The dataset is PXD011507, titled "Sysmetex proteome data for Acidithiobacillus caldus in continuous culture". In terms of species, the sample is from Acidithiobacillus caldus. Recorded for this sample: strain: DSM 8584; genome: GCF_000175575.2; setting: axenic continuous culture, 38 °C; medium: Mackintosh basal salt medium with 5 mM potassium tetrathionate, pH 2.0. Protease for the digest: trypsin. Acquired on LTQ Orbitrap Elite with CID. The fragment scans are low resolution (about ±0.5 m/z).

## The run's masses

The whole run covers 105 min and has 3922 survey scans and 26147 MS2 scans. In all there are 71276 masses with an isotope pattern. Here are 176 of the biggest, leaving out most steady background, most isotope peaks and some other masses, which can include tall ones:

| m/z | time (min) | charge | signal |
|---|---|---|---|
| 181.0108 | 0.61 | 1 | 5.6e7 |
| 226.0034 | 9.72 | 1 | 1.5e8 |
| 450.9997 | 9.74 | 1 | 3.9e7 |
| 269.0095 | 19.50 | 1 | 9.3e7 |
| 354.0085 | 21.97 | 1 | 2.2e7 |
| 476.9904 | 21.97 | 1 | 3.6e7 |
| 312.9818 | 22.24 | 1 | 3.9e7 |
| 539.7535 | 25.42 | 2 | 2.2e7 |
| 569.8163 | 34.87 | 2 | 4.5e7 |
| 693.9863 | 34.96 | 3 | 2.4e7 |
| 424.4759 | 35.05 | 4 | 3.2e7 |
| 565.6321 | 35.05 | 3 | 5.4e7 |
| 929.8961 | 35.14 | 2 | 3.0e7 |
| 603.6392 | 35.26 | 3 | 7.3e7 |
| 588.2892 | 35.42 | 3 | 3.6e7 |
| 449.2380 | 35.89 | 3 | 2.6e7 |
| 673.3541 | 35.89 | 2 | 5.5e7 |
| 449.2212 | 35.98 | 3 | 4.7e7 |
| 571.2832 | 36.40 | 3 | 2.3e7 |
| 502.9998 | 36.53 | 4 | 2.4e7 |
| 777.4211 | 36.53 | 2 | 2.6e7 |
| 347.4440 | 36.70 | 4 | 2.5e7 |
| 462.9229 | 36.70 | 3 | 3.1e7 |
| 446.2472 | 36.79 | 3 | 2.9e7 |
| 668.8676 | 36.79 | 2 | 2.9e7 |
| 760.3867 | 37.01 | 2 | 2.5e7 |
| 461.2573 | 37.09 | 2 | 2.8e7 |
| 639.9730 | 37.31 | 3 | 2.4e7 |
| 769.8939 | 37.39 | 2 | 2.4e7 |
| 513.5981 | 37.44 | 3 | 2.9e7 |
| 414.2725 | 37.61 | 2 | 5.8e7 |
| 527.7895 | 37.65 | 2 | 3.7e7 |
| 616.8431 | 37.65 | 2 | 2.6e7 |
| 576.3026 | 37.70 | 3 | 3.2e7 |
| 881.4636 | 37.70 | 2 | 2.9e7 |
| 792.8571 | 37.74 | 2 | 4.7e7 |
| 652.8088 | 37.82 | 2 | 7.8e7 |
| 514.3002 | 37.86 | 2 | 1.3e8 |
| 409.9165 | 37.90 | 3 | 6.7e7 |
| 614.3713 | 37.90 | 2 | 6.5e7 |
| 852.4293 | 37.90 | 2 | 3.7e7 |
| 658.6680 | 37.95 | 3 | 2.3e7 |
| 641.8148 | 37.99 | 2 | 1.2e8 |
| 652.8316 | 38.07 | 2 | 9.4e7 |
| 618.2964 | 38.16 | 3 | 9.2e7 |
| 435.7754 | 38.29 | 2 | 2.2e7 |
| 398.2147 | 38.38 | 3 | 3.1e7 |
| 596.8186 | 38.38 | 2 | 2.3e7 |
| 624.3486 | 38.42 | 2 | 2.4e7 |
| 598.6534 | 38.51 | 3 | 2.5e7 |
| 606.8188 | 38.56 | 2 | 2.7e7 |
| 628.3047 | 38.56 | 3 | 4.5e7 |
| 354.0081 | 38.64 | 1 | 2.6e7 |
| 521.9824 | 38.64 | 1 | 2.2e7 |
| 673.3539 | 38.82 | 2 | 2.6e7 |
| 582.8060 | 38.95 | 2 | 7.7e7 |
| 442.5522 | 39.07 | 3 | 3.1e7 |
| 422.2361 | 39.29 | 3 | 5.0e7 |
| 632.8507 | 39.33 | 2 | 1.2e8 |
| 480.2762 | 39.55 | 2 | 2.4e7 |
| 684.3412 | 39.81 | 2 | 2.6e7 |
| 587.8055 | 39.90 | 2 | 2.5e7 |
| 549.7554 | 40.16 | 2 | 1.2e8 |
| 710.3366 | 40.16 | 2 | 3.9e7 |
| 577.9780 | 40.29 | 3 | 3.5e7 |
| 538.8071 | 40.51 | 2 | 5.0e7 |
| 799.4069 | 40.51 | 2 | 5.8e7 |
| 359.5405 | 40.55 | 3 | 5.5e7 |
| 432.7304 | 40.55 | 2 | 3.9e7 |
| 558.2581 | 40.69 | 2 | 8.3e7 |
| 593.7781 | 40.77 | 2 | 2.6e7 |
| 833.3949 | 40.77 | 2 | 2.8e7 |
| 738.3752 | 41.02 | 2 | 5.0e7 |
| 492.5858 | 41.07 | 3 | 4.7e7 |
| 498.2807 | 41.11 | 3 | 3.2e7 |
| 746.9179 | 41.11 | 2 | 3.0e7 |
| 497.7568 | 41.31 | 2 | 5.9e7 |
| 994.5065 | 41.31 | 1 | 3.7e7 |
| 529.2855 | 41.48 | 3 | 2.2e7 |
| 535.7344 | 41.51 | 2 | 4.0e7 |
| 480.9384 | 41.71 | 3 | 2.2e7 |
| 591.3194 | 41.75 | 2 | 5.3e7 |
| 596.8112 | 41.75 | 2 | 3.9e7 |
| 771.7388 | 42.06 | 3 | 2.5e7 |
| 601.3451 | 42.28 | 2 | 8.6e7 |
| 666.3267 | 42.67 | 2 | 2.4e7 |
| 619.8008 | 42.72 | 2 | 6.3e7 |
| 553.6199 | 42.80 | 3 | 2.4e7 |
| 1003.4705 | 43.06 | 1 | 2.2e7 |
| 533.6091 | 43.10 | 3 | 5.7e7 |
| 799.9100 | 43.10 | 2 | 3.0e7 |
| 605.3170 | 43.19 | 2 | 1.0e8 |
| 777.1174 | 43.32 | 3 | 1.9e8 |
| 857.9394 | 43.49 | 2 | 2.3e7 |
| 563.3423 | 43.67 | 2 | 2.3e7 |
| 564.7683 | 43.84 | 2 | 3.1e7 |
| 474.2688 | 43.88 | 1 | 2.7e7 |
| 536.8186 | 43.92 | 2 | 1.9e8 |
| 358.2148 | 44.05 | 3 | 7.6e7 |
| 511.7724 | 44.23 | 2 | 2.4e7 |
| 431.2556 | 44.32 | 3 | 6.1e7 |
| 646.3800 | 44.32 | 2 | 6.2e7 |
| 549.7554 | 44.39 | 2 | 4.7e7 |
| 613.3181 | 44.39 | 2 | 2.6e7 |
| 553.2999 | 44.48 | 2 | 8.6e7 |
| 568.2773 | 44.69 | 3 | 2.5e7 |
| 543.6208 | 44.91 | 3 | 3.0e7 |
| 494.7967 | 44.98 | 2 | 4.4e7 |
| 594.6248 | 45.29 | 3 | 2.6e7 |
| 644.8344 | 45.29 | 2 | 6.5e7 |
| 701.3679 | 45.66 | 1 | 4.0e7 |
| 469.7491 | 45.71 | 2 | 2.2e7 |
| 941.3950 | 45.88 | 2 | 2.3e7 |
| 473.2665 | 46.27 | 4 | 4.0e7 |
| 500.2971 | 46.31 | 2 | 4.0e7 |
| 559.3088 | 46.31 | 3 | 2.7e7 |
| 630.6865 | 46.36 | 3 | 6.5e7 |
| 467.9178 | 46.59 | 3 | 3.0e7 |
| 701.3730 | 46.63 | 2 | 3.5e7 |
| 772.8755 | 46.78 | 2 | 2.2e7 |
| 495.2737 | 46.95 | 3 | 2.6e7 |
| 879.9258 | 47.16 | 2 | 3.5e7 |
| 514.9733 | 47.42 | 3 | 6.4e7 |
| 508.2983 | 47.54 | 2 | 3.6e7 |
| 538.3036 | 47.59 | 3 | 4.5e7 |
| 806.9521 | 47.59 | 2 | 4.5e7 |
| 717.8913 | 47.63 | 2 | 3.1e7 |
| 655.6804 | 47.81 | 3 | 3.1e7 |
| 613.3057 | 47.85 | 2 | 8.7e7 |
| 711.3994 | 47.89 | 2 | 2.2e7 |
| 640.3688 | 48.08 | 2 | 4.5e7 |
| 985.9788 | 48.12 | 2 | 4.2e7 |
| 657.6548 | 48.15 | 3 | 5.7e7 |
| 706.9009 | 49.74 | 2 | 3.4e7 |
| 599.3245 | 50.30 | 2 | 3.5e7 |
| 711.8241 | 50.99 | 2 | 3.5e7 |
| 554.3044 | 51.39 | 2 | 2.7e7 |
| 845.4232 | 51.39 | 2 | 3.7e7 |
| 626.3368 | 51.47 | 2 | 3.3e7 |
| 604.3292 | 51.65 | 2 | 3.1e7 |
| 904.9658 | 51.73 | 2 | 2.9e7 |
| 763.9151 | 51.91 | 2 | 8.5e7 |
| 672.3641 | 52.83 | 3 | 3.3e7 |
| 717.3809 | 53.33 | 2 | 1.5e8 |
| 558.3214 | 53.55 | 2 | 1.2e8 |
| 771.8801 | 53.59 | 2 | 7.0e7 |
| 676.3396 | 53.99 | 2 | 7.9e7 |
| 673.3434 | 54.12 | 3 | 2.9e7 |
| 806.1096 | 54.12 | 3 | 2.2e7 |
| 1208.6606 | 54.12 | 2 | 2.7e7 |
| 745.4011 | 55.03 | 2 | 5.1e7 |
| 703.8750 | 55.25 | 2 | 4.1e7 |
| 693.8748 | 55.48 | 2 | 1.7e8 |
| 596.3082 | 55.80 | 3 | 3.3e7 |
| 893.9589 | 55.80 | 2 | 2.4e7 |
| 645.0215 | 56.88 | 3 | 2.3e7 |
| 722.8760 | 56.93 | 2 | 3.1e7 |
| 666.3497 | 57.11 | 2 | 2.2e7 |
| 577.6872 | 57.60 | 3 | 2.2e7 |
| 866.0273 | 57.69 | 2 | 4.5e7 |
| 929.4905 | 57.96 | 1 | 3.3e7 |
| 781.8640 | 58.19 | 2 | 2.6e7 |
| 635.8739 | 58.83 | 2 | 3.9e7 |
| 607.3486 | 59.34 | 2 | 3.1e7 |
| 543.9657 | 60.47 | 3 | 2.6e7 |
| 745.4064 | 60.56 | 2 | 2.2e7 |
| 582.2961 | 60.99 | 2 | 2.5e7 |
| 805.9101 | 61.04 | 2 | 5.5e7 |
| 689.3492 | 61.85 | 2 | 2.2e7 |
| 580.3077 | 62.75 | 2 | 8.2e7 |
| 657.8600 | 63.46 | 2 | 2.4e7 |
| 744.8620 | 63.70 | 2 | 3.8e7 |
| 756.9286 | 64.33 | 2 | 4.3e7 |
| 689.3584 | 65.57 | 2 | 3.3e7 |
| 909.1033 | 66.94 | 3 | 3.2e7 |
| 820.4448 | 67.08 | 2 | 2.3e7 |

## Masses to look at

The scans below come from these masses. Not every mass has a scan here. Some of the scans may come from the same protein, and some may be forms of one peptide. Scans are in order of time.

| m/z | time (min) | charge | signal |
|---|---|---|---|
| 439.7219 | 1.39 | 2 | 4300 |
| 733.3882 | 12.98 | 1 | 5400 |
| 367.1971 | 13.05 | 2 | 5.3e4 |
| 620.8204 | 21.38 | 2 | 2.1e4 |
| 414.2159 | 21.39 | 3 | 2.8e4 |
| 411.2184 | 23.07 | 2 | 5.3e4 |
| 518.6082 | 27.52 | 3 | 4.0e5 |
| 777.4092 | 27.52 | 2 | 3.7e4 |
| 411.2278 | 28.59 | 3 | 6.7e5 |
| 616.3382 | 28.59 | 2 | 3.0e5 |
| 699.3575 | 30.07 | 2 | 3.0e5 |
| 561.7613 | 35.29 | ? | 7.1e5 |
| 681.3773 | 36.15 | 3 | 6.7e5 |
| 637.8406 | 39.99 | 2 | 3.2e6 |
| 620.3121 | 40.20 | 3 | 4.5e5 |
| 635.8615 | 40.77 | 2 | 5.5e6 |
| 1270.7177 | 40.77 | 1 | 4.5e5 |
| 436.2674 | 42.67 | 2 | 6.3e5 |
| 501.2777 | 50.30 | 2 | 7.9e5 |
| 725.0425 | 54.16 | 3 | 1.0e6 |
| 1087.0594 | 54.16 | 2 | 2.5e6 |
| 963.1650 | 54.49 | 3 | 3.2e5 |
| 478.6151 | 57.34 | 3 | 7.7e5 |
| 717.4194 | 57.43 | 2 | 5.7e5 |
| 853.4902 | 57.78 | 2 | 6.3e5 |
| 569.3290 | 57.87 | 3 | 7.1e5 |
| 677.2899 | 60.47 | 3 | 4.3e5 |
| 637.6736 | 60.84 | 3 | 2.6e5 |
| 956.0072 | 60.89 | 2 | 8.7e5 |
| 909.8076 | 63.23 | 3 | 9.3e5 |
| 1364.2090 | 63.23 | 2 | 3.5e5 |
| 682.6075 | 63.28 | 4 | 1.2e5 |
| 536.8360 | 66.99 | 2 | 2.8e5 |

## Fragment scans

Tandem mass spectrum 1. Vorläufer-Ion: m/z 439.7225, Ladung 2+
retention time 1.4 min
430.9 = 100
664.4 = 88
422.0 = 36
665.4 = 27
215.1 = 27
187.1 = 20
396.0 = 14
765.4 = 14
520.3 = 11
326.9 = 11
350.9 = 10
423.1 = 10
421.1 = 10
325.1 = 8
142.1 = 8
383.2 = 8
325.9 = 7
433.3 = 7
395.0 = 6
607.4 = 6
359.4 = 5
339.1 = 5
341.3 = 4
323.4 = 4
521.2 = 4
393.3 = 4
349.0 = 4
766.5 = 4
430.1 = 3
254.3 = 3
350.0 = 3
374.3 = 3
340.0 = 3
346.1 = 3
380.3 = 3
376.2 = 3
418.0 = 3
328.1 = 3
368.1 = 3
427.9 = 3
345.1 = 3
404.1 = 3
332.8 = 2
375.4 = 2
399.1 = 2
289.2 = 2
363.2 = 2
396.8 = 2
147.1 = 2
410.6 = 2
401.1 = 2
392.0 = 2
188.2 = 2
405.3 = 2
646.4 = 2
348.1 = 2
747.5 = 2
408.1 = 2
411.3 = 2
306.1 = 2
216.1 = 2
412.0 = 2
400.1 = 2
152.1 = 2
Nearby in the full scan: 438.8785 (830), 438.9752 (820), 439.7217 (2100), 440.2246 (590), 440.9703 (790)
Interpretation: ITGSSGNSR (99%)
Ion assignments: 430.9 -> parent-H2O^2+, 664.4 -> y7, 665.4 -> y7 M+1, 215.1 -> b2, 187.1 -> a2, 765.4 -> y8, 520.3 -> y5, 433.3 -> y4, 607.4 -> y6, 341.3 -> b4-H2O, 521.2 -> y5 M+1, 766.5 -> y8 M+1, 376.2 -> y3, 646.4 -> y7-H2O

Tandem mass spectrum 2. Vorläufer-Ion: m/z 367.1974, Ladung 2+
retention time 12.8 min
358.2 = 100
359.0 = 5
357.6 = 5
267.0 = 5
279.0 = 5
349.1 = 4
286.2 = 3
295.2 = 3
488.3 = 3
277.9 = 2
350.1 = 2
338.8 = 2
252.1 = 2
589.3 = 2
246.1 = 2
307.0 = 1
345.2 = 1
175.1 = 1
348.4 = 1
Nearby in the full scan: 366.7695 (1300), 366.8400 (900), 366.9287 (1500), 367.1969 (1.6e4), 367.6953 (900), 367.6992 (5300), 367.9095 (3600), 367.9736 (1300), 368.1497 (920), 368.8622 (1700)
Interpretation: SGTELAR (99%)
Ion assignments: 358.2 -> parent-H2O^2+, 286.2 -> y5-H2O^2+, 295.2 -> y5^2+, 175.1 -> y1

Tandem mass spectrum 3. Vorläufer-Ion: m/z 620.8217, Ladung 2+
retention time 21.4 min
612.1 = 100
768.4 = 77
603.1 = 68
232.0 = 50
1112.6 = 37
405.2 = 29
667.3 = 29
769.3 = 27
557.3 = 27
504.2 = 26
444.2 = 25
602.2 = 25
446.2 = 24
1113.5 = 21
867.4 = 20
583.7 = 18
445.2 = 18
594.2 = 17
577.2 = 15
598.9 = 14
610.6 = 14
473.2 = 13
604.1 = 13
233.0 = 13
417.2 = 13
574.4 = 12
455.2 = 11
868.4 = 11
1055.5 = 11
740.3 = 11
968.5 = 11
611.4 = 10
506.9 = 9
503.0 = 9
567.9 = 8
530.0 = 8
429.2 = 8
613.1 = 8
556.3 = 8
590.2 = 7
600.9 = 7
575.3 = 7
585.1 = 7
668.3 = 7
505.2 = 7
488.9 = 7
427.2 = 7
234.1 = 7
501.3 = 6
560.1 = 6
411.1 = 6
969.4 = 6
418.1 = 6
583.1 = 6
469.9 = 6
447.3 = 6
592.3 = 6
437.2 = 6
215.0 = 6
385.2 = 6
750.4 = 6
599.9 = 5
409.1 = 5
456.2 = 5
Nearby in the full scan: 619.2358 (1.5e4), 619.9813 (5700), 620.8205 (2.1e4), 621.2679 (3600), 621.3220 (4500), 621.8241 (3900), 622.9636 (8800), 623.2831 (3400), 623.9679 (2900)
Interpretation: KGSTVTYSGGARG (99%)
Ion assignments: 612.1 -> parent-H2O^2+, 768.4 -> y8, 232.0 -> y2, 1112.6 -> y12, 667.3 -> y7, 769.3 -> y8 M+1, 557.3 -> b6-NH3, 504.2 -> y6, 1113.5 -> y12 M+1, 867.4 -> y9, 473.2 -> b5, 417.2 -> y5, 574.4 -> b6, 455.2 -> b5-H2O, 868.4 -> y9 M+1, 1055.5 -> y11, 968.5 -> y10, 556.3 -> b6-H2O, 668.3 -> y7 M+1, 505.2 -> y6 M+1, 969.4 -> y10 M+1, 215.0 -> y2-NH3, 750.4 -> y8-H2O

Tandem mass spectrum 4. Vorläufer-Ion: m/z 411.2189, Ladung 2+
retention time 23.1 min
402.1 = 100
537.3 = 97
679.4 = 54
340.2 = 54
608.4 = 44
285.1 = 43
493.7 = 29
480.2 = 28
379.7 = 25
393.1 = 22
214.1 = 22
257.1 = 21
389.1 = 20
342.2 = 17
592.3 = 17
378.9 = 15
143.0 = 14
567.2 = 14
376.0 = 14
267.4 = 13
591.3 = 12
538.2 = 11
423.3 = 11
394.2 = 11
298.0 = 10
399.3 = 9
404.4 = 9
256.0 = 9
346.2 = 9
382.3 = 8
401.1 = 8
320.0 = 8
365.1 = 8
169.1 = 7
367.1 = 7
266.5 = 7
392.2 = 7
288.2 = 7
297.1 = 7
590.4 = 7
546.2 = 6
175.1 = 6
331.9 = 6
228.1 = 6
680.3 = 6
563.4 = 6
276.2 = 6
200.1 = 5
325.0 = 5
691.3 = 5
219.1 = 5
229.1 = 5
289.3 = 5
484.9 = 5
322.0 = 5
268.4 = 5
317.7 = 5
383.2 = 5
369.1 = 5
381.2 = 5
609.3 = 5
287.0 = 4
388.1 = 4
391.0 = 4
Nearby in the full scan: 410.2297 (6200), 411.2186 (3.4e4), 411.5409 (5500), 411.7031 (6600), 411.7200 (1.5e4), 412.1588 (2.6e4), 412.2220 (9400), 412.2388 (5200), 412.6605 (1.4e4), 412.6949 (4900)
Interpretation: AAAAGGFTR (99%)
Ion assignments: 402.1 -> parent-H2O^2+, 537.3 -> y5, 679.4 -> y7, 340.2 -> y7^2+, 608.4 -> y6, 285.1 -> b4, 480.2 -> y4, 214.1 -> b3, 257.1 -> a4, 342.2 -> b5, 143.0 -> b2, 376.0 -> y8^2+, 538.2 -> y5 M+1, 423.3 -> y3, 399.3 -> b6, 590.4 -> y6-H2O, 546.2 -> b7, 175.1 -> y1, 680.3 -> y7 M+1, 276.2 -> y2, 381.2 -> b6-H2O, 609.3 -> y6 M+1

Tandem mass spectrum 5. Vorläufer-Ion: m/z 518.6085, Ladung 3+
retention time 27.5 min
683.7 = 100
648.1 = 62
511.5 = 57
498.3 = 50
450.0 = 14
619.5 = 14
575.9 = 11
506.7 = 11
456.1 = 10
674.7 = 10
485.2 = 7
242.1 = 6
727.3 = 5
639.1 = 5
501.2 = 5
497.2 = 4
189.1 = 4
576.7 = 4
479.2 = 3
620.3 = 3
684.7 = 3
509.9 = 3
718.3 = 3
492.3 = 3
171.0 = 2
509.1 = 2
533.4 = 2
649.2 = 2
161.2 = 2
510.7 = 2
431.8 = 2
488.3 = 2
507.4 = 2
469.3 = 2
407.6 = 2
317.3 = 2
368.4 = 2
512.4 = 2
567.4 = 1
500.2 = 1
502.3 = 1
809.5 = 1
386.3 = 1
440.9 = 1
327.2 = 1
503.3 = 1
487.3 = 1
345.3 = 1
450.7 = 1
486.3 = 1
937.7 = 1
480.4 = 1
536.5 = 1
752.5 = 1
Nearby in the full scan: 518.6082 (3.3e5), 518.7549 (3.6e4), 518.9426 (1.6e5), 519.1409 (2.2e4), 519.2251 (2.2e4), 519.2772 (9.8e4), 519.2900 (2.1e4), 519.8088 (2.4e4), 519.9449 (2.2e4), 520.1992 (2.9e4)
Interpretation: TSAGSEPAPVAPASRR (90%)
Ion assignments: 683.7 -> y14^2+, 648.1 -> y13^2+, 511.5 -> y10^2+, 450.0 -> y14-H2O^3+, 619.5 -> y12^2+, 575.9 -> y11^2+, 456.1 -> y14^3+, 674.7 -> y14-H2O^2+ or y14-NH3^2+, 242.1 -> b3-H2O, 727.3 -> y15^2+, 189.1 -> b2, 171.0 -> b2-H2O, 161.2 -> a2

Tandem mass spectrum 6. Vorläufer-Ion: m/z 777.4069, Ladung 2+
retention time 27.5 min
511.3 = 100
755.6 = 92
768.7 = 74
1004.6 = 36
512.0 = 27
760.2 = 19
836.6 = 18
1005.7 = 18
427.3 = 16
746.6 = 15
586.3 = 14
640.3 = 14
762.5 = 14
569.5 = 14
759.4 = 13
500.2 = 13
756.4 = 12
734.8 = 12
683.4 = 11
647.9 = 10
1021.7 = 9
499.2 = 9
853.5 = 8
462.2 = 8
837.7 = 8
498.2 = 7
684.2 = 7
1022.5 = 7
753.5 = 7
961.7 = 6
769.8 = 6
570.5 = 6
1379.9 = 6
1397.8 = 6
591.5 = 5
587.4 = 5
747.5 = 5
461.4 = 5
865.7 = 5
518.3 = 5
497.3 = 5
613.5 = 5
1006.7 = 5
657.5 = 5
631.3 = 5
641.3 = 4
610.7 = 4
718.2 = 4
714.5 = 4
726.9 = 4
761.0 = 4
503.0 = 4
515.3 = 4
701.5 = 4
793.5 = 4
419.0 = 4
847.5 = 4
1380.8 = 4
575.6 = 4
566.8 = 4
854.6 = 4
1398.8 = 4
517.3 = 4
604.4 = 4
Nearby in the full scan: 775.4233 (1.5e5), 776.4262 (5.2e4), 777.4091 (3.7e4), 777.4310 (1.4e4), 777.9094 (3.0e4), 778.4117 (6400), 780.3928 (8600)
The same neutral mass as scan 5, at another charge and at about the same time. Recurring here: that scan's y10^2+, y13^2+ and y15^2+.
Interpretation: TSAGSEPAPVAPASRR (99%)
Ion assignments: 511.3 -> y10^2+, 768.7 -> parent-H2O^2+, 1004.6 -> y10-NH3, 836.6 -> y8-NH3, 1005.7 -> y10-NH3 M+1, 427.3 -> y8^2+, 586.3 -> y5, 640.3 -> y6-NH3, 683.4 -> b8-H2O or y14^2+, 647.9 -> y13^2+, 1021.7 -> y10, 853.5 -> y8, 837.7 -> y8-NH3 M+1, 587.4 -> y5 M+1, 657.5 -> y6, 641.3 -> y6-NH3 M+1, 726.9 -> y15^2+, 515.3 -> b6-H2O, 701.5 -> b8, 854.6 -> y8 M+1

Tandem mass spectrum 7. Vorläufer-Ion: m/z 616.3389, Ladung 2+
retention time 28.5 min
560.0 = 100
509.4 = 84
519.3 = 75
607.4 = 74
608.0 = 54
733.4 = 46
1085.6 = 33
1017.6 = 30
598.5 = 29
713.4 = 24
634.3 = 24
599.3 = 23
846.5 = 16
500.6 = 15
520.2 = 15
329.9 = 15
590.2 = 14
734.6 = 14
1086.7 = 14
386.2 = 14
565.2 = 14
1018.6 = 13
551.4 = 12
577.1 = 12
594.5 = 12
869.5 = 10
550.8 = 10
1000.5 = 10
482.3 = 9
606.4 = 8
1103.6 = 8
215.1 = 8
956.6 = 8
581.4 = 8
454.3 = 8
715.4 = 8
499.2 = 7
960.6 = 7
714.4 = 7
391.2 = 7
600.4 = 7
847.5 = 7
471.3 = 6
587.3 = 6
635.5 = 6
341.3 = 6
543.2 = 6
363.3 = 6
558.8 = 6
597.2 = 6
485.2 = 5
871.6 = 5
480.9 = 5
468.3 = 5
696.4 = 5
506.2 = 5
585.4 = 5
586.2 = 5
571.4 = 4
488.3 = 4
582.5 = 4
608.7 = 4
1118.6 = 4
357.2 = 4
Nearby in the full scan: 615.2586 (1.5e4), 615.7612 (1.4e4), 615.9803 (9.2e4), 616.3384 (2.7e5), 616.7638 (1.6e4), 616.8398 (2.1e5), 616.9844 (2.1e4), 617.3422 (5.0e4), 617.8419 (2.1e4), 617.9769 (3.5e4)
Interpretation: ITGNLVDRSEK (99%)
Ion assignments: 560.0 -> y10^2+, 509.4 -> y9^2+, 519.3 -> y4, 607.4 -> parent-H2O^2+, 733.4 -> y6, 1085.6 -> b10, 1017.6 -> y9, 598.5 -> b6, 713.4 -> b7, 634.3 -> y5, 846.5 -> y7, 520.2 -> y4 M+1, 1086.7 -> b10 M+1, 386.2 -> b4, 1018.6 -> y9 M+1, 869.5 -> b8, 1000.5 -> y9-NH3, 482.3 -> b5-NH3, 215.1 -> b2, 956.6 -> b9, 581.4 -> b6-NH3, 715.4 -> y6-H2O, 499.2 -> b5, 960.6 -> y8, 714.4 -> b7 M+1, 847.5 -> y7 M+1, 471.3 -> a5, 635.5 -> y5 M+1, 363.3 -> y3, 480.9 -> y8^2+, 696.4 -> b7-NH3, 1118.6 -> y10

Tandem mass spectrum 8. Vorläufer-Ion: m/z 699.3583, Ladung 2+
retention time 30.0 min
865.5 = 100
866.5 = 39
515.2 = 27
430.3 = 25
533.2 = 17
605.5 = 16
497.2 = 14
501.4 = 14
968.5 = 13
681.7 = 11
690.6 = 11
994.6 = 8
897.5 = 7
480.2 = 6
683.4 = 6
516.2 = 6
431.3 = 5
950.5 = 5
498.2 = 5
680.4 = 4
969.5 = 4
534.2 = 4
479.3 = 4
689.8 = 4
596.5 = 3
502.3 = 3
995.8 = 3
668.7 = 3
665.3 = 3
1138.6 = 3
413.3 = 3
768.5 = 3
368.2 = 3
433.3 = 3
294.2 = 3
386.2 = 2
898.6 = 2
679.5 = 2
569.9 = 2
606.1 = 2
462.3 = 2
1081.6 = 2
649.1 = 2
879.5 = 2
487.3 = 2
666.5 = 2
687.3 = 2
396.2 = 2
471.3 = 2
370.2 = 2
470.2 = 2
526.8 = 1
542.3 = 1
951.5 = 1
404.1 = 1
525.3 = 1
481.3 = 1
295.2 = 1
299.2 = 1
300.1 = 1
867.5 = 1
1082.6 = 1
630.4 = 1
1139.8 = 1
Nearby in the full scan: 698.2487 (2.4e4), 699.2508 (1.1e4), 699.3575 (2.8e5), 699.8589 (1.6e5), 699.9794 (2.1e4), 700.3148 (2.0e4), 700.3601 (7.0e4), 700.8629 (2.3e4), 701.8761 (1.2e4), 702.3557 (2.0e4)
Relative to scan 6, this peptide measures about 156.10 Da lighter. Shifted by that mass, divided by the ion's charge: scan 6's y5 to 430.3 (y4 here), y6 to 501.4 (y5 here), y10 to 865.5 (y9 here), y10^2+ to 433.3 (y9^2+ here), y13^2+ to 569.9 (y12^2+ here).
Interpretation: TSAGSEPAPVAPASR (99%)
Ion assignments: 865.5 -> y9, 866.5 -> y9 M+1, 515.2 -> b6-H2O, 430.3 -> y4, 533.2 -> b6, 605.5 -> y13^2+, 501.4 -> y5, 968.5 -> b11, 690.6 -> parent-H2O^2+, 994.6 -> y10, 897.5 -> b10, 683.4 -> b8-H2O, 431.3 -> y4 M+1, 950.5 -> b11-H2O, 680.4 -> y7-NH3, 969.5 -> b11 M+1, 534.2 -> b6 M+1, 502.3 -> y5 M+1, 1138.6 -> y12, 413.3 -> y4-NH3, 768.5 -> y8, 433.3 -> y9^2+, 386.2 -> b5-H2O, 898.6 -> b10 M+1, 679.5 -> y7-H2O, 569.9 -> y12^2+, 951.5 -> b11-H2O M+1

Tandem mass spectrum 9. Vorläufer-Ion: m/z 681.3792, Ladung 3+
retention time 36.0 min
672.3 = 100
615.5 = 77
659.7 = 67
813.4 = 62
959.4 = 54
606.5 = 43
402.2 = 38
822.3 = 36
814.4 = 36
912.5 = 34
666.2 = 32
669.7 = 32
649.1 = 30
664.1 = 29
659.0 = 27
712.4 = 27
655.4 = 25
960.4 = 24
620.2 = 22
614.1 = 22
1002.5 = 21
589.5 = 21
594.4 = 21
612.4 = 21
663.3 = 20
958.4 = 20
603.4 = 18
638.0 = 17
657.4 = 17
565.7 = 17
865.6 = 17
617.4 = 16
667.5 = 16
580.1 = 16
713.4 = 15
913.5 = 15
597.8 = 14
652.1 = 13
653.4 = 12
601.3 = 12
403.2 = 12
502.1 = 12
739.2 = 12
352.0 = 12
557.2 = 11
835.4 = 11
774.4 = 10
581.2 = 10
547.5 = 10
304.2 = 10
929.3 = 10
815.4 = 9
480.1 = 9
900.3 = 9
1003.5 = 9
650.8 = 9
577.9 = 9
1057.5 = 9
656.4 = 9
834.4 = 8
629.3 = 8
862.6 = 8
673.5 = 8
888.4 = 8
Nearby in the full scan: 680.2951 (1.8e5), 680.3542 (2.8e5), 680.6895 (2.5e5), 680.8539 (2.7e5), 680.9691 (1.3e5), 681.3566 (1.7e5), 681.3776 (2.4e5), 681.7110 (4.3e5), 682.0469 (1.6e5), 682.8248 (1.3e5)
Interpretation: SRITGNTGTGGKVTGPVNLGR (90%)
Ion assignments: 615.5 -> b13^2+, 813.4 -> y8, 606.5 -> b13-H2O^2+, 814.4 -> y8 M+1, 912.5 -> y9, 666.2 -> b14^2+, 712.4 -> y7, 655.4 -> y6, 1002.5 -> b11, 565.7 -> b12^2+, 713.4 -> y7 M+1, 913.5 -> y9 M+1, 601.3 -> a6, 1003.5 -> b11 M+1, 577.9 -> y12^2+, 656.4 -> y6 M+1, 629.3 -> b6, 888.4 -> b9

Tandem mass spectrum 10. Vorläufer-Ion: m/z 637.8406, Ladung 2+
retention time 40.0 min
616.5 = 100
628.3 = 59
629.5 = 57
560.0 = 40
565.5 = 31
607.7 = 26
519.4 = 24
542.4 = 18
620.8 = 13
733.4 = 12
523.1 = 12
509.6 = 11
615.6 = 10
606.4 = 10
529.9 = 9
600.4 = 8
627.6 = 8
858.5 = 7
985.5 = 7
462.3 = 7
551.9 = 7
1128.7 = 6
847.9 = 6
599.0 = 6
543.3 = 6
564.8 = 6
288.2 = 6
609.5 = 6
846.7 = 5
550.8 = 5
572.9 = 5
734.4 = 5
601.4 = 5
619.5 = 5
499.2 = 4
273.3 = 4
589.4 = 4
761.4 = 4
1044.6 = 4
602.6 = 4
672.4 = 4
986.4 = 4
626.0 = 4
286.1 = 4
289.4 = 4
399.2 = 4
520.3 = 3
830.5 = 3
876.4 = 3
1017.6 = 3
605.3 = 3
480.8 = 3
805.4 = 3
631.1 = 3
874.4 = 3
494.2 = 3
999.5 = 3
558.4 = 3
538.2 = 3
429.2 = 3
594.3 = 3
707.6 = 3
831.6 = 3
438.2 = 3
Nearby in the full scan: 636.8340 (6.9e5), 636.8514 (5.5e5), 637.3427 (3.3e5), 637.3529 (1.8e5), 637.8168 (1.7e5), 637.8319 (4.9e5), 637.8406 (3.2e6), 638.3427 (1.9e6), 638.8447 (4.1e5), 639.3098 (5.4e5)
Relative to scan 7, this peptide measures about 43.00 Da heavier. Shared peaks include scan 7's y4, y6, y9, y9^2+ and y10^2+. Shifted by that mass: scan 7's b4 to 429.2, b5 to 542.4, b10 to 1128.7.
Interpretation: (carb)-ITGNLVDRSEK (90%)
Ion assignments: 560.0 -> y10^2+, 519.4 -> y4, 542.4 -> b5, 733.4 -> y6, 509.6 -> y9^2+, 1128.7 -> b10, 543.3 -> b5 M+1, 734.4 -> y6 M+1, 520.3 -> y4 M+1, 1017.6 -> y9, 429.2 -> b4

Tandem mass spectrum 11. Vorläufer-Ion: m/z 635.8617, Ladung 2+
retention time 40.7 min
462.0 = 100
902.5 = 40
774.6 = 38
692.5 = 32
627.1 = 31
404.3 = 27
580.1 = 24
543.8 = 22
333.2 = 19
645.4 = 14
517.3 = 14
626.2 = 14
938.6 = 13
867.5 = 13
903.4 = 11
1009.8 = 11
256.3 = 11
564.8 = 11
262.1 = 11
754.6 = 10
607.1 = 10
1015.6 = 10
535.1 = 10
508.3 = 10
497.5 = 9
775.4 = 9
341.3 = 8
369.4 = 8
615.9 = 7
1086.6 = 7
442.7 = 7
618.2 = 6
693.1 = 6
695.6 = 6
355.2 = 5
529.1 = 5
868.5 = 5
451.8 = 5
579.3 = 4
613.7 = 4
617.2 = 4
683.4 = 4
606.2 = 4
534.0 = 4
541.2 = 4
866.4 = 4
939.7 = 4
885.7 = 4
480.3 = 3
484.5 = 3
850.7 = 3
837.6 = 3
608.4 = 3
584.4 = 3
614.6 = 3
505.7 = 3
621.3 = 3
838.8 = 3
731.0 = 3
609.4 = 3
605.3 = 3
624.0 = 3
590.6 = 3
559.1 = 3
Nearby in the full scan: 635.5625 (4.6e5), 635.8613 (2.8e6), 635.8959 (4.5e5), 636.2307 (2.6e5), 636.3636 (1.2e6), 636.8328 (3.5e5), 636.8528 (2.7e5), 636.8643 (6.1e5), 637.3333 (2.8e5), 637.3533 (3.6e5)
Interpretation: LAALQEQLAASR (99%)
Ion assignments: 902.5 -> y8, 774.6 -> y7, 627.1 -> parent-H2O^2+, 404.3 -> y4, 543.8 -> y10^2+, 333.2 -> y3, 645.4 -> y6, 517.3 -> y5, 938.6 -> b9, 867.5 -> b8, 903.4 -> y8 M+1, 256.3 -> b3, 262.1 -> y2, 754.6 -> b7, 1015.6 -> y9, 508.3 -> y9^2+, 497.5 -> b5, 775.4 -> y7 M+1, 341.3 -> a4, 369.4 -> b4, 1086.6 -> y10, 868.5 -> b8 M+1, 451.8 -> y8^2+, 579.3 -> y11^2+, 939.7 -> b9 M+1, 480.3 -> b5-NH3

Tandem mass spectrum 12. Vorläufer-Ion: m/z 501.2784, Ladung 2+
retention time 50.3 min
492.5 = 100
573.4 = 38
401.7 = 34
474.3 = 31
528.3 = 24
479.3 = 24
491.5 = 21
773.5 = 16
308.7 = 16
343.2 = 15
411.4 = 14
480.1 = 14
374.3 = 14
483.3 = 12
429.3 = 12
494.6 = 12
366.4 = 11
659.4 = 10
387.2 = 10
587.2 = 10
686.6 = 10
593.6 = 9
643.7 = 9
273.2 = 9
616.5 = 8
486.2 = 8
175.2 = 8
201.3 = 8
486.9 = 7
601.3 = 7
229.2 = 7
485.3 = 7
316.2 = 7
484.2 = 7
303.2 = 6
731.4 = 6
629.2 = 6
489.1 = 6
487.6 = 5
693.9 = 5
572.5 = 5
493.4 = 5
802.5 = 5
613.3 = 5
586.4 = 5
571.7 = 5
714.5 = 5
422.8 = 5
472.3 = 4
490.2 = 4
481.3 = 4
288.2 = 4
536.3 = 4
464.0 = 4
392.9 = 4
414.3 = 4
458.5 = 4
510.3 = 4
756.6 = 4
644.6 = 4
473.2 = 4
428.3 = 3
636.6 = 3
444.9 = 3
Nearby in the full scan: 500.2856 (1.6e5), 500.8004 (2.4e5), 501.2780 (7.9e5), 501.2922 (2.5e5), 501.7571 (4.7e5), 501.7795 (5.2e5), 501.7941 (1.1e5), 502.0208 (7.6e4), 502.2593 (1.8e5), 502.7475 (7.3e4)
Interpretation: DLSLVMPAR (99%)
Ion assignments: 492.5 -> parent-H2O^2+, 573.4 -> y5, 474.3 -> y4, 528.3 -> b5, 773.5 -> y7, 343.2 -> y3, 429.3 -> b4, 659.4 -> b6, 387.2 -> y7^2+, 175.2 -> y1, 201.3 -> a2, 316.2 -> b3, 288.2 -> a3, 510.3 -> b5-H2O

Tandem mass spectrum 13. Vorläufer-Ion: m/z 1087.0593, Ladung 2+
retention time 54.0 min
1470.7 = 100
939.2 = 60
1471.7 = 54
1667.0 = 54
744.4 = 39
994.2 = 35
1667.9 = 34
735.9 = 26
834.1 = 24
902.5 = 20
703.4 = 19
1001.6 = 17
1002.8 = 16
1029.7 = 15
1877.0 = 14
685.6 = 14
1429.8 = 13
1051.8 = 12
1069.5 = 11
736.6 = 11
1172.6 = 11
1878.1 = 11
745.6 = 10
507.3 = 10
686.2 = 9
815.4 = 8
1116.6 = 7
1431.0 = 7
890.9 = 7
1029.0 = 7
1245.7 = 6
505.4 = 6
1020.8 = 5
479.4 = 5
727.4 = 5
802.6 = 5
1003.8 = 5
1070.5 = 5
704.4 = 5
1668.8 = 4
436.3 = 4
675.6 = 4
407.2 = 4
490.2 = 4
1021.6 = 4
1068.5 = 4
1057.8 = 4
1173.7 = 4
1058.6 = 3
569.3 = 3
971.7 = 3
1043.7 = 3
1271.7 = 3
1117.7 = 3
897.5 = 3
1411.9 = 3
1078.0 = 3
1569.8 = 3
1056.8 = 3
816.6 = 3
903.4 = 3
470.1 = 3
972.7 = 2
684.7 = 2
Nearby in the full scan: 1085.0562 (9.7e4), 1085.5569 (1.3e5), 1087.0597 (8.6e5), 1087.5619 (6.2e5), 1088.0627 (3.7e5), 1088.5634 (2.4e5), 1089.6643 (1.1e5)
Interpretation: APQPLPVPQEDVSAPAAGSWR (99%)
Ion assignments: 1470.7 -> y14, 939.2 -> y18^2+, 1471.7 -> y14 M+1, 1667.0 -> y16, 744.4 -> y7, 994.2 -> y19-H2O^2+, 1667.9 -> y16 M+1, 735.9 -> y14^2+, 834.1 -> y16^2+, 902.5 -> y9, 703.4 -> b7, 1001.6 -> y10, 1877.0 -> y18, 685.6 -> b7-H2O, 1429.8 -> b14, 1051.8 -> y20^2+, 1172.6 -> b11, 1878.1 -> y18 M+1, 745.6 -> y7 M+1, 507.3 -> b5, 815.4 -> y8, 1116.6 -> y11, 1245.7 -> y12, 505.4 -> y4, 479.4 -> a5, 727.4 -> y7-NH3, 704.4 -> b7 M+1, 675.6 -> a7, 490.2 -> b5-NH3, 1173.7 -> b11 M+1, 1271.7 -> b12, 1117.7 -> y11 M+1, 903.4 -> y9 M+1

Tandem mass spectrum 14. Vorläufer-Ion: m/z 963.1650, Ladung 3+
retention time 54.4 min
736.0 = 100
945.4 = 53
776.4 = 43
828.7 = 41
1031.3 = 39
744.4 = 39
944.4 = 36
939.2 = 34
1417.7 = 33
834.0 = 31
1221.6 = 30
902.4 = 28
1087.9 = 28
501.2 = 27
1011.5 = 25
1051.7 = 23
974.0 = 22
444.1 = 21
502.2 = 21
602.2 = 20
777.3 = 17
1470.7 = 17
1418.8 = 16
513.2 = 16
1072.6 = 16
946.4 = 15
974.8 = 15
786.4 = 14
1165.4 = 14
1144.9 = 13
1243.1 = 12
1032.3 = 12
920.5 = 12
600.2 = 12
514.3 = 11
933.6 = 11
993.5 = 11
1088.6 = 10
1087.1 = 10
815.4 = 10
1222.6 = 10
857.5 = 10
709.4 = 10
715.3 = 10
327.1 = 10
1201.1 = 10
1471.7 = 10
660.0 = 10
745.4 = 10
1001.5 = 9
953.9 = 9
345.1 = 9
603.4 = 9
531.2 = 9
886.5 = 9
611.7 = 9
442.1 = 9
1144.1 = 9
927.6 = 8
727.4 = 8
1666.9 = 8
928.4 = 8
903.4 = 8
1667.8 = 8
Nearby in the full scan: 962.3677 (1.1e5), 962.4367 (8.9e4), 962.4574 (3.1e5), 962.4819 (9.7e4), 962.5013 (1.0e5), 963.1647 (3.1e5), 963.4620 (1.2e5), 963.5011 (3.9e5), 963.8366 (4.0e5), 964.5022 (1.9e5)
Relative to scan 13, the neutral mass is about 714.37 Da heavier. Recurring here: that scan's y9, y10, y14, y14^2+, y16, y16^2+, y18^2+ and y20^2+. Moved by the same mass: scan 13's b5 to 1221.6 (b12 here), b7 to 1417.7 (b14 here).
Interpretation: SGTELARAPQPLPVPQEDVSAPAAGSWR (99%)
Ion assignments: 736.0 -> y14^2+, 744.4 -> y7, 944.4 -> b18^2+, 939.2 -> y18^2+, 1417.7 -> b14, 834.0 -> y16^2+, 1221.6 -> b12, 902.4 -> y9, 1011.5 -> b10, 1051.7 -> y20^2+, 1470.7 -> y14, 1418.8 -> b14 M+1, 1072.6 -> b21^2+, 786.4 -> b8, 1165.4 -> y22^2+, 993.5 -> b19^2+ or b10-H2O, 1087.1 -> y21^2+, 815.4 -> y8, 1222.6 -> b12 M+1, 709.4 -> b14^2+, 715.3 -> b7, 1201.1 -> y23^2+, 1471.7 -> y14 M+1, 660.0 -> b13^2+, 745.4 -> y7 M+1, 1001.5 -> y10, 886.5 -> b17^2+, 442.1 -> b9^2+, 1666.9 -> y16, 903.4 -> y9 M+1, 1667.8 -> y16 M+1

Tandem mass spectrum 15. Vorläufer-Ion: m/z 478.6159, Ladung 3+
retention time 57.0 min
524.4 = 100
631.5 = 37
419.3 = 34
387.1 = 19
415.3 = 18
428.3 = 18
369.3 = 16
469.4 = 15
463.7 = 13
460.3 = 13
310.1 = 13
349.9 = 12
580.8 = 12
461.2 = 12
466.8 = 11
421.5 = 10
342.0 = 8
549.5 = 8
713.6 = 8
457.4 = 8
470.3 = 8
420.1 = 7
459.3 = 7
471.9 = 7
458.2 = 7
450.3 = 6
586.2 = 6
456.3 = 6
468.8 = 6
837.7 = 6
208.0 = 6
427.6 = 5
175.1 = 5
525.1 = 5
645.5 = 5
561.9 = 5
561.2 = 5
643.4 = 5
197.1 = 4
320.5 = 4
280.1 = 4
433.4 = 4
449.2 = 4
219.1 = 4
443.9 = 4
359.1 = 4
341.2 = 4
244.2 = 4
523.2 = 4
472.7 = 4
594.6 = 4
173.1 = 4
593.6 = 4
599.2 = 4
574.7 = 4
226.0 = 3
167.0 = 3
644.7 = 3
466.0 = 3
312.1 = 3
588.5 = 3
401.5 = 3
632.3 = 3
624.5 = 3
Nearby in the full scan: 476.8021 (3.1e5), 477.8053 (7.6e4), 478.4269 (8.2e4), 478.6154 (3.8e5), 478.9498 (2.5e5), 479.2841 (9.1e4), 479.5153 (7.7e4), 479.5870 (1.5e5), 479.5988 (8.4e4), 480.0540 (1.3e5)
Interpretation: TATLPIPPHFALR (99%)
Ion assignments: 524.4 -> y9^2+, 631.5 -> y11^2+, 419.3 -> y7^2+, 387.1 -> b4, 369.3 -> b4-H2O, 349.9 -> y9^3+, 580.8 -> y10^2+, 421.5 -> y11^3+, 175.1 -> y1, 643.4 -> y5, 173.1 -> b2

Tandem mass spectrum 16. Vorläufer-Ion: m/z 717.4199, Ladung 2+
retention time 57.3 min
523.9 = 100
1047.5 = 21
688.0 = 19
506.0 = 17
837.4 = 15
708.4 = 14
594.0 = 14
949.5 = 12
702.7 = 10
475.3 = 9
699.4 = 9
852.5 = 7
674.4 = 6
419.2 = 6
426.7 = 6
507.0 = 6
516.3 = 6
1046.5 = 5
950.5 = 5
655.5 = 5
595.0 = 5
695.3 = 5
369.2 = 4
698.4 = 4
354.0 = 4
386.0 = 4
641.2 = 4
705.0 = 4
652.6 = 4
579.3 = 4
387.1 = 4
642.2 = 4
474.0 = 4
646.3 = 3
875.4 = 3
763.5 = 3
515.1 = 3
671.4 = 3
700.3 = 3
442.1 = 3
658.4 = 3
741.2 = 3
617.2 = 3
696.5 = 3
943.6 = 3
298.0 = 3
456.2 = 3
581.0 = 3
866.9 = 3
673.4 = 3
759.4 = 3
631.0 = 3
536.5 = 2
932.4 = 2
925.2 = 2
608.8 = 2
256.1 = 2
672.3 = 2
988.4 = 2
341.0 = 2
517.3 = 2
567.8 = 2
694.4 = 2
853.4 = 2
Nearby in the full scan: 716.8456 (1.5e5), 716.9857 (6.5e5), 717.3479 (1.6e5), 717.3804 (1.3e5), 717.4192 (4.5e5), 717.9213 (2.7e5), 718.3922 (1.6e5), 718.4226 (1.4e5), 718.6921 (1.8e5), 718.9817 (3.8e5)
Interpretation: TATLPIPPHFALR (99%)
Ion assignments: 523.9 -> y9^2+, 1047.5 -> y9, 506.0 -> y4, 837.4 -> y7, 708.4 -> parent-H2O^2+, 507.0 -> y4 M+1, 369.2 -> b4-H2O, 579.3 -> b6-H2O, 456.2 -> a5, 256.1 -> b3-H2O, 694.4 -> b7

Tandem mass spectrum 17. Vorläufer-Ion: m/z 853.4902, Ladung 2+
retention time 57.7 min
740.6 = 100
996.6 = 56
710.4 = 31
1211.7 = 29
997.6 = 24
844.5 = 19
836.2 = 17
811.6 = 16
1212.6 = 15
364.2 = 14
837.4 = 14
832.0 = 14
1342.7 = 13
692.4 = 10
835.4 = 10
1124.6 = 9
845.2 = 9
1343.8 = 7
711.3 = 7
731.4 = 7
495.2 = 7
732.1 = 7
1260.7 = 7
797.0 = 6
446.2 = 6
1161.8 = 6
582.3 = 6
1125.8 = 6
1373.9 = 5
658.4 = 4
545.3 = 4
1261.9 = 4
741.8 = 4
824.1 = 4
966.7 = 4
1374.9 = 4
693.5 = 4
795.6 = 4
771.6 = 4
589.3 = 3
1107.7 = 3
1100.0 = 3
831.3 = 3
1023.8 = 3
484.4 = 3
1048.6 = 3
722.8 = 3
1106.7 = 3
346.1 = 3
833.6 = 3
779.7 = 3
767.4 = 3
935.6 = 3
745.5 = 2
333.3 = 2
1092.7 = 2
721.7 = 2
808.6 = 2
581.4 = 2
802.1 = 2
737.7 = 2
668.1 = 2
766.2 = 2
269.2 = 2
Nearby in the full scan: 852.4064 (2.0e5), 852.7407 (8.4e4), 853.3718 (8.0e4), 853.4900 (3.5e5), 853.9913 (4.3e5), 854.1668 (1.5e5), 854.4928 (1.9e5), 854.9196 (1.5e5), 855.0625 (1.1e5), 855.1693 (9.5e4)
Interpretation: LLHMSQPQLLVLGEK (99%)
Ion assignments: 740.6 -> y13^2+, 996.6 -> y9, 710.4 -> b6, 1211.7 -> y11, 997.6 -> y9 M+1, 844.5 -> parent-H2O^2+, 1212.6 -> y11 M+1, 364.2 -> b3, 1342.7 -> y12, 692.4 -> b6-H2O, 1124.6 -> y10, 845.2 -> parent-NH3^2+, 1343.8 -> y12 M+1, 711.3 -> b6 M+1, 495.2 -> b4, 1260.7 -> b11, 797.0 -> y14^2+, 446.2 -> y4, 1161.8 -> b10, 582.3 -> b5, 1125.8 -> y10 M+1, 658.4 -> y6, 545.3 -> y5, 1261.9 -> b11 M+1, 693.5 -> b6-H2O M+1, 771.6 -> y7, 1107.7 -> y10-NH3, 1048.6 -> b9, 1106.7 -> y10-H2O, 346.1 -> b3-H2O, 935.6 -> b8, 333.3 -> y3

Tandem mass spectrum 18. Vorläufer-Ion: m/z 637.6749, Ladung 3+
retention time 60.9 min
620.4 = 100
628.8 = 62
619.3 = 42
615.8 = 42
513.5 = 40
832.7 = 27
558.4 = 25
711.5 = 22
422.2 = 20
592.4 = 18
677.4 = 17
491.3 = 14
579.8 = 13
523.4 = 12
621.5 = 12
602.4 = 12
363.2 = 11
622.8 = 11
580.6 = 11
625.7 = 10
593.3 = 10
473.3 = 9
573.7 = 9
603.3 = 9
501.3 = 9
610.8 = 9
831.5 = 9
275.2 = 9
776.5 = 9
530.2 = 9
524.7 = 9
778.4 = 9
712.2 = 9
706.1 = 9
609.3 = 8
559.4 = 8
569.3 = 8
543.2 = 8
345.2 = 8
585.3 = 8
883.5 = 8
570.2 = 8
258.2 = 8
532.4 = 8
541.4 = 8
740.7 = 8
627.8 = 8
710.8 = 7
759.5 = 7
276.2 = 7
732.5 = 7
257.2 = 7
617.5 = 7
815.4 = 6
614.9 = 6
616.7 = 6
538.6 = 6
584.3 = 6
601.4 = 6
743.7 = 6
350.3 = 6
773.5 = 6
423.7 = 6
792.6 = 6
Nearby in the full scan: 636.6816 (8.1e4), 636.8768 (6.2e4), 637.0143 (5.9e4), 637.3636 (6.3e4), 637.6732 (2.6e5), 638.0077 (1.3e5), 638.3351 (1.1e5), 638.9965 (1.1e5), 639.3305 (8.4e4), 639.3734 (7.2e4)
Interpretation: MATDLDLPVQVVAGPTQR (60%)
Ion assignments: 619.3 -> a6, 558.4 -> y5, 711.5 -> y7-NH3, 592.4 -> b11^2+, 677.4 -> b13^2+, 501.3 -> y4, 706.1 -> b14^2+, 559.4 -> y5 M+1, 532.4 -> b5

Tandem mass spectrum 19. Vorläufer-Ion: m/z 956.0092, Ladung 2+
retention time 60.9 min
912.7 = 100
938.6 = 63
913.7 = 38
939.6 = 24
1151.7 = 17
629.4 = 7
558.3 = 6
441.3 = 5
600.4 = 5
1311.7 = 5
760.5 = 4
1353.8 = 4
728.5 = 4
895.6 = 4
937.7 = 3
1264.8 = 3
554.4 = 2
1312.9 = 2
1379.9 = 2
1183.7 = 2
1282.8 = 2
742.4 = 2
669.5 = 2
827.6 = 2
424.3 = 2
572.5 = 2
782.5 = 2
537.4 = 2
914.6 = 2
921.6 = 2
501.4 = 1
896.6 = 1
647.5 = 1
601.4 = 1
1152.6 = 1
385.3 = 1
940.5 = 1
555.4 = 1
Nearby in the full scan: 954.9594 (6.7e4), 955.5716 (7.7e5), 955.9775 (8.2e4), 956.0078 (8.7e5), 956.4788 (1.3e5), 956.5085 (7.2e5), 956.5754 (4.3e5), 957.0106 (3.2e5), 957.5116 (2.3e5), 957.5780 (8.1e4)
Interpretation: MATDLDLPVQVVAGPTQR (90%)
Ion assignments: 938.6 -> b9-H2O or y9-NH3, 1151.7 -> y11, 558.3 -> y5, 760.5 -> b7, 1353.8 -> b13, 728.5 -> y7, 937.7 -> y9-H2O, 1379.9 -> y13, 1183.7 -> b11, 1282.8 -> b12, 742.4 -> b7-H2O, 827.6 -> y8, 501.4 -> y4, 1152.6 -> y11 M+1

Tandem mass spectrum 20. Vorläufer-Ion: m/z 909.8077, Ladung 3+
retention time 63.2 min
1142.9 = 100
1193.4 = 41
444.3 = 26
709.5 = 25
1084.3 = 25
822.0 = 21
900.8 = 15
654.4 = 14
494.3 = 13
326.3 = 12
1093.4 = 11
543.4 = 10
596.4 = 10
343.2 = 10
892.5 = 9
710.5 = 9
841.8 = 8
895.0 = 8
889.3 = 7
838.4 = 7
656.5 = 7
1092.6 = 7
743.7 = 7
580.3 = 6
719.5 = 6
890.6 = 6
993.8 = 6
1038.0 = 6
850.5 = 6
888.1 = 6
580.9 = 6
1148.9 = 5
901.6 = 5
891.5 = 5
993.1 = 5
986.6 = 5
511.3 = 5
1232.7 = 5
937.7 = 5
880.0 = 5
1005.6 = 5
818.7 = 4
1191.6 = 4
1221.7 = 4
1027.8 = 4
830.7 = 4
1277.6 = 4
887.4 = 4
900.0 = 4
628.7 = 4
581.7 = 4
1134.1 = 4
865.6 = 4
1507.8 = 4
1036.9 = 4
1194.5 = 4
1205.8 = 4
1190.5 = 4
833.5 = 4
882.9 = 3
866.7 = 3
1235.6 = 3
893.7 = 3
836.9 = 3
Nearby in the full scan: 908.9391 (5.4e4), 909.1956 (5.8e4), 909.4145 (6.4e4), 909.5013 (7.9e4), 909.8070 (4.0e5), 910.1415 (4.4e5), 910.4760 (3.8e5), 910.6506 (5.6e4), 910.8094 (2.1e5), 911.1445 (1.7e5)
Interpretation: FVPAPAAPVSPSASEVGASDFSIVTPAR (90%)
Ion assignments: 1142.9 -> b24^2+, 1193.4 -> b25^2+, 444.3 -> y4, 1084.3 -> b23-H2O^2+, 654.4 -> b7, 494.3 -> b5-H2O, 326.3 -> b3-H2O or y3-NH3, 1093.4 -> b23^2+, 543.4 -> y5, 343.2 -> y3, 656.5 -> y6, 1092.6 -> y10, 850.5 -> b9, 993.1 -> b21^2+, 1005.6 -> y9, 1507.8 -> b16

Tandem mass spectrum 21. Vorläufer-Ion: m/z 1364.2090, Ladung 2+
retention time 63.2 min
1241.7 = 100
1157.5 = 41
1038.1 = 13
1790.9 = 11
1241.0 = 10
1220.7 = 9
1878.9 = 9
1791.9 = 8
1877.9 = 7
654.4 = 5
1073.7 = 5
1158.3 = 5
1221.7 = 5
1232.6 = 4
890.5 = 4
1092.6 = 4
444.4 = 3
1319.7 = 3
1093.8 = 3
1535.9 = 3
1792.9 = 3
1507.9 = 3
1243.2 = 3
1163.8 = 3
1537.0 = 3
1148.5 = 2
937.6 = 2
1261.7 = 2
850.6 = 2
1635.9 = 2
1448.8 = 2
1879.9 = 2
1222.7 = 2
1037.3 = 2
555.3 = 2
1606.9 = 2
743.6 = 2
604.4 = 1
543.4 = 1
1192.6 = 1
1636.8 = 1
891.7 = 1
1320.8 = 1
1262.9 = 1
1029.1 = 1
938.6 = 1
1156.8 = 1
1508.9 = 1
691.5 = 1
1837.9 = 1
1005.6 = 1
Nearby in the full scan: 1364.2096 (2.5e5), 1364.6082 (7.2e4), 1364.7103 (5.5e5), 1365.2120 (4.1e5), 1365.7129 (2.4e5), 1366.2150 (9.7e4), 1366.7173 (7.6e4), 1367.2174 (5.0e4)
The same neutral mass as scan 20, in a different charge state and at about the same time. The peaks in common include scan 20's b7, b16, y4, y5, y9 and y10.
Interpretation: FVPAPAAPVSPSASEVGASDFSIVTPAR (99%)
Ion assignments: 1157.5 -> y24^2+, 1790.9 -> y18, 1241.0 -> y26^2+, 1220.7 -> y12, 1878.9 -> y19 M+1, 1791.9 -> y18 M+1, 1877.9 -> y19, 654.4 -> b7, 1221.7 -> y12 M+1, 890.5 -> y8, 1092.6 -> y10, 444.4 -> y4, 1319.7 -> y13, 1535.9 -> y15, 1507.9 -> b16, 1163.8 -> y11, 1537.0 -> y15 M+1, 937.6 -> b10, 1261.7 -> b14-H2O, 1635.9 -> b18, 543.4 -> y5, 1636.8 -> b18 M+1, 891.7 -> y8 M+1, 1320.8 -> y13 M+1, 1262.9 -> b14-H2O M+1, 938.6 -> b10 M+1, 1508.9 -> b16 M+1, 1837.9 -> b20, 1005.6 -> y9

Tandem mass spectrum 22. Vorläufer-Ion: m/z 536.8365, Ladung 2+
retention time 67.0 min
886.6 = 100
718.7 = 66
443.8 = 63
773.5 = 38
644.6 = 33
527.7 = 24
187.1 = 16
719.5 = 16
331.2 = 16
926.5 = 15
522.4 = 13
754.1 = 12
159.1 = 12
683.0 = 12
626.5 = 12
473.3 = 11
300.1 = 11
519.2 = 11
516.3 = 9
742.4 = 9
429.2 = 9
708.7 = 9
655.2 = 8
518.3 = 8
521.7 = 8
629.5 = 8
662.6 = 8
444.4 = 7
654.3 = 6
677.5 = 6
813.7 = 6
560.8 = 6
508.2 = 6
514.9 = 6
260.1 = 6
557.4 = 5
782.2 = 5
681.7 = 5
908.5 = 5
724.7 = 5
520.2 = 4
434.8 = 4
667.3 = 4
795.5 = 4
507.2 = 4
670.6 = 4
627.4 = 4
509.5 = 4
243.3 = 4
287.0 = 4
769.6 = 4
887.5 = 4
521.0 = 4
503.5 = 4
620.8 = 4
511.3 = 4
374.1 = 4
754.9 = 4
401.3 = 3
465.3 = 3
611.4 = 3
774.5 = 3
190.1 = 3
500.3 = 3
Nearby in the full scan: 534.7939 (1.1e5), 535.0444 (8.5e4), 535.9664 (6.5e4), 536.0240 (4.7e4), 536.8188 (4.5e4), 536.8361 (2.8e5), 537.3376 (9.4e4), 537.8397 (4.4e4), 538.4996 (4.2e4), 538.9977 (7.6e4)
Interpretation: SVLESLLAIK (99%)
Ion assignments: 886.6 -> y8, 443.8 -> y8^2+, 773.5 -> y7, 644.6 -> y6, 527.7 -> parent-H2O^2+, 187.1 -> b2, 331.2 -> y3, 926.5 -> b9, 159.1 -> a2, 300.1 -> b3, 516.3 -> b5, 742.4 -> b7, 429.2 -> b4, 629.5 -> b6, 444.4 -> y4, 260.1 -> y2, 557.4 -> y5, 908.5 -> b9-H2O, 795.5 -> b8-H2O, 243.3 -> y2-NH3, 887.5 -> y8 M+1, 401.3 -> a4, 611.4 -> b6-H2O, 774.5 -> y7 M+1

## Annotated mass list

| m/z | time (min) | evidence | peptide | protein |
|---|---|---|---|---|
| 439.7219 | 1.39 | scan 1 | ITGSSGNSR | Carboxysome shell protein (A0A1E7YL28) |
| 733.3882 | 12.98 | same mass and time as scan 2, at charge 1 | SGTELAR | Carboxysome shell protein (A0A1E7YL28) |
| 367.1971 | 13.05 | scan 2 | SGTELAR | Carboxysome shell protein (A0A1E7YL28) |
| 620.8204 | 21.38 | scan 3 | KGSTVTYSGGARG | Carboxysome shell protein (A0A1E7YL28) |
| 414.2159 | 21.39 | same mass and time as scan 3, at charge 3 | KGSTVTYSGGARG | Carboxysome shell protein (A0A1E7YL28) |
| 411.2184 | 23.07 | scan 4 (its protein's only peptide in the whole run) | AAAAGGFTR | Dihydroorotase (A0A1E7YLF6) (rests on one peptide) |
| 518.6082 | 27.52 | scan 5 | TSAGSEPAPVAPASRR | Carboxysome shell protein (A0A1E7YL28) |
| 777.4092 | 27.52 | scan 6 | TSAGSEPAPVAPASRR | Carboxysome shell protein (A0A1E7YL28) |
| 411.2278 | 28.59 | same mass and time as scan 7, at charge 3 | ITGNLVDRSEK | Carboxysome shell protein (A0A1E7YL28) |
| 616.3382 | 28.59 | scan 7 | ITGNLVDRSEK | Carboxysome shell protein (A0A1E7YL28) |
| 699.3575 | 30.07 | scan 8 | TSAGSEPAPVAPASR | Carboxysome shell protein (A0A1E7YL28) |
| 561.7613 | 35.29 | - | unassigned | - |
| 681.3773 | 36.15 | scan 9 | SRITGNTGTGGKVTGPVNLGR | Carboxysome shell protein (A0A1E7YL28) |
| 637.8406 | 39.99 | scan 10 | (carb)-ITGNLVDRSEK | Carboxysome shell protein (A0A1E7YL28) |
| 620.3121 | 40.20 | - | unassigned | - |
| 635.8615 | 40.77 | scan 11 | LAALQEQLAASR | Carboxysome shell protein (A0A1E7YL28) |
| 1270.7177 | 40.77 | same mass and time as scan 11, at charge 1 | LAALQEQLAASR | Carboxysome shell protein (A0A1E7YL28) |
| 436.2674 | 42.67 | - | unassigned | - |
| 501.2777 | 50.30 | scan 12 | DLSLVMPAR | panC |
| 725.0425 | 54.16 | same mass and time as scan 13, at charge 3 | APQPLPVPQEDVSAPAAGSWR | Carboxysome shell protein (A0A1E7YL28) |
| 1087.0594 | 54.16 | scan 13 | APQPLPVPQEDVSAPAAGSWR | Carboxysome shell protein (A0A1E7YL28) |
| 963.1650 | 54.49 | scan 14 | SGTELARAPQPLPVPQEDVSAPAAGSWR | Carboxysome shell protein (A0A1E7YL28) |
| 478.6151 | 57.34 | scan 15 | TATLPIPPHFALR | Delta-aminolevulinic acid dehydratase (A0A1E7YUD6) |
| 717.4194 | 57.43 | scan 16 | TATLPIPPHFALR | Delta-aminolevulinic acid dehydratase (A0A1E7YUD6) |
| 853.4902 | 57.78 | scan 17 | LLHMSQPQLLVLGEK | panC |
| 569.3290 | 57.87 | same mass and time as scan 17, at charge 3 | LLHMSQPQLLVLGEK | panC |
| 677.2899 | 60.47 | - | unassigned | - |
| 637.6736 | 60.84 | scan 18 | MATDLDLPVQVVAGPTQR (uncertain) | panC, if the peptide is right |
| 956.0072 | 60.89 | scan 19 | MATDLDLPVQVVAGPTQR | panC |
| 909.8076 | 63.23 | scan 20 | FVPAPAAPVSPSASEVGASDFSIVTPAR | Carboxysome shell protein (A0A1E7YL28) |
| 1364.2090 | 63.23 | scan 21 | FVPAPAAPVSPSASEVGASDFSIVTPAR | Carboxysome shell protein (A0A1E7YL28) |
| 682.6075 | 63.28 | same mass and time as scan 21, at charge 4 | FVPAPAAPVSPSASEVGASDFSIVTPAR | Carboxysome shell protein (A0A1E7YL28) |
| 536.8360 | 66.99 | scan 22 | SVLESLLAIK | Delta-aminolevulinic acid dehydratase (A0A1E7YUD6) |

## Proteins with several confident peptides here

- Scans 1, 2, 3, 5, 6, 7, 8, 9, 10, 11, 13, 14, 20 and 21: 11 peptides of Carboxysome shell protein (BAE27_10680, A0A1E7YL28). These scans cover residues 439-449, 625-680, 684-704, 715-742 and 797-818 of its 818 residues.
- Scans 12, 17 and 19: 3 peptides of Pantothenate synthetase (panC, A0A1E7YT44). These scans cover residues 102-110, 135-149 and 160-177 of its 275 residues. Scan 18 may belong here too.
- Scans 15, 16 and 22: 2 peptides of Delta-aminolevulinic acid dehydratase (BAE27_07205, A0A1E7YUD6). These scans cover residues 2-14 and 306-315 of its 335 residues.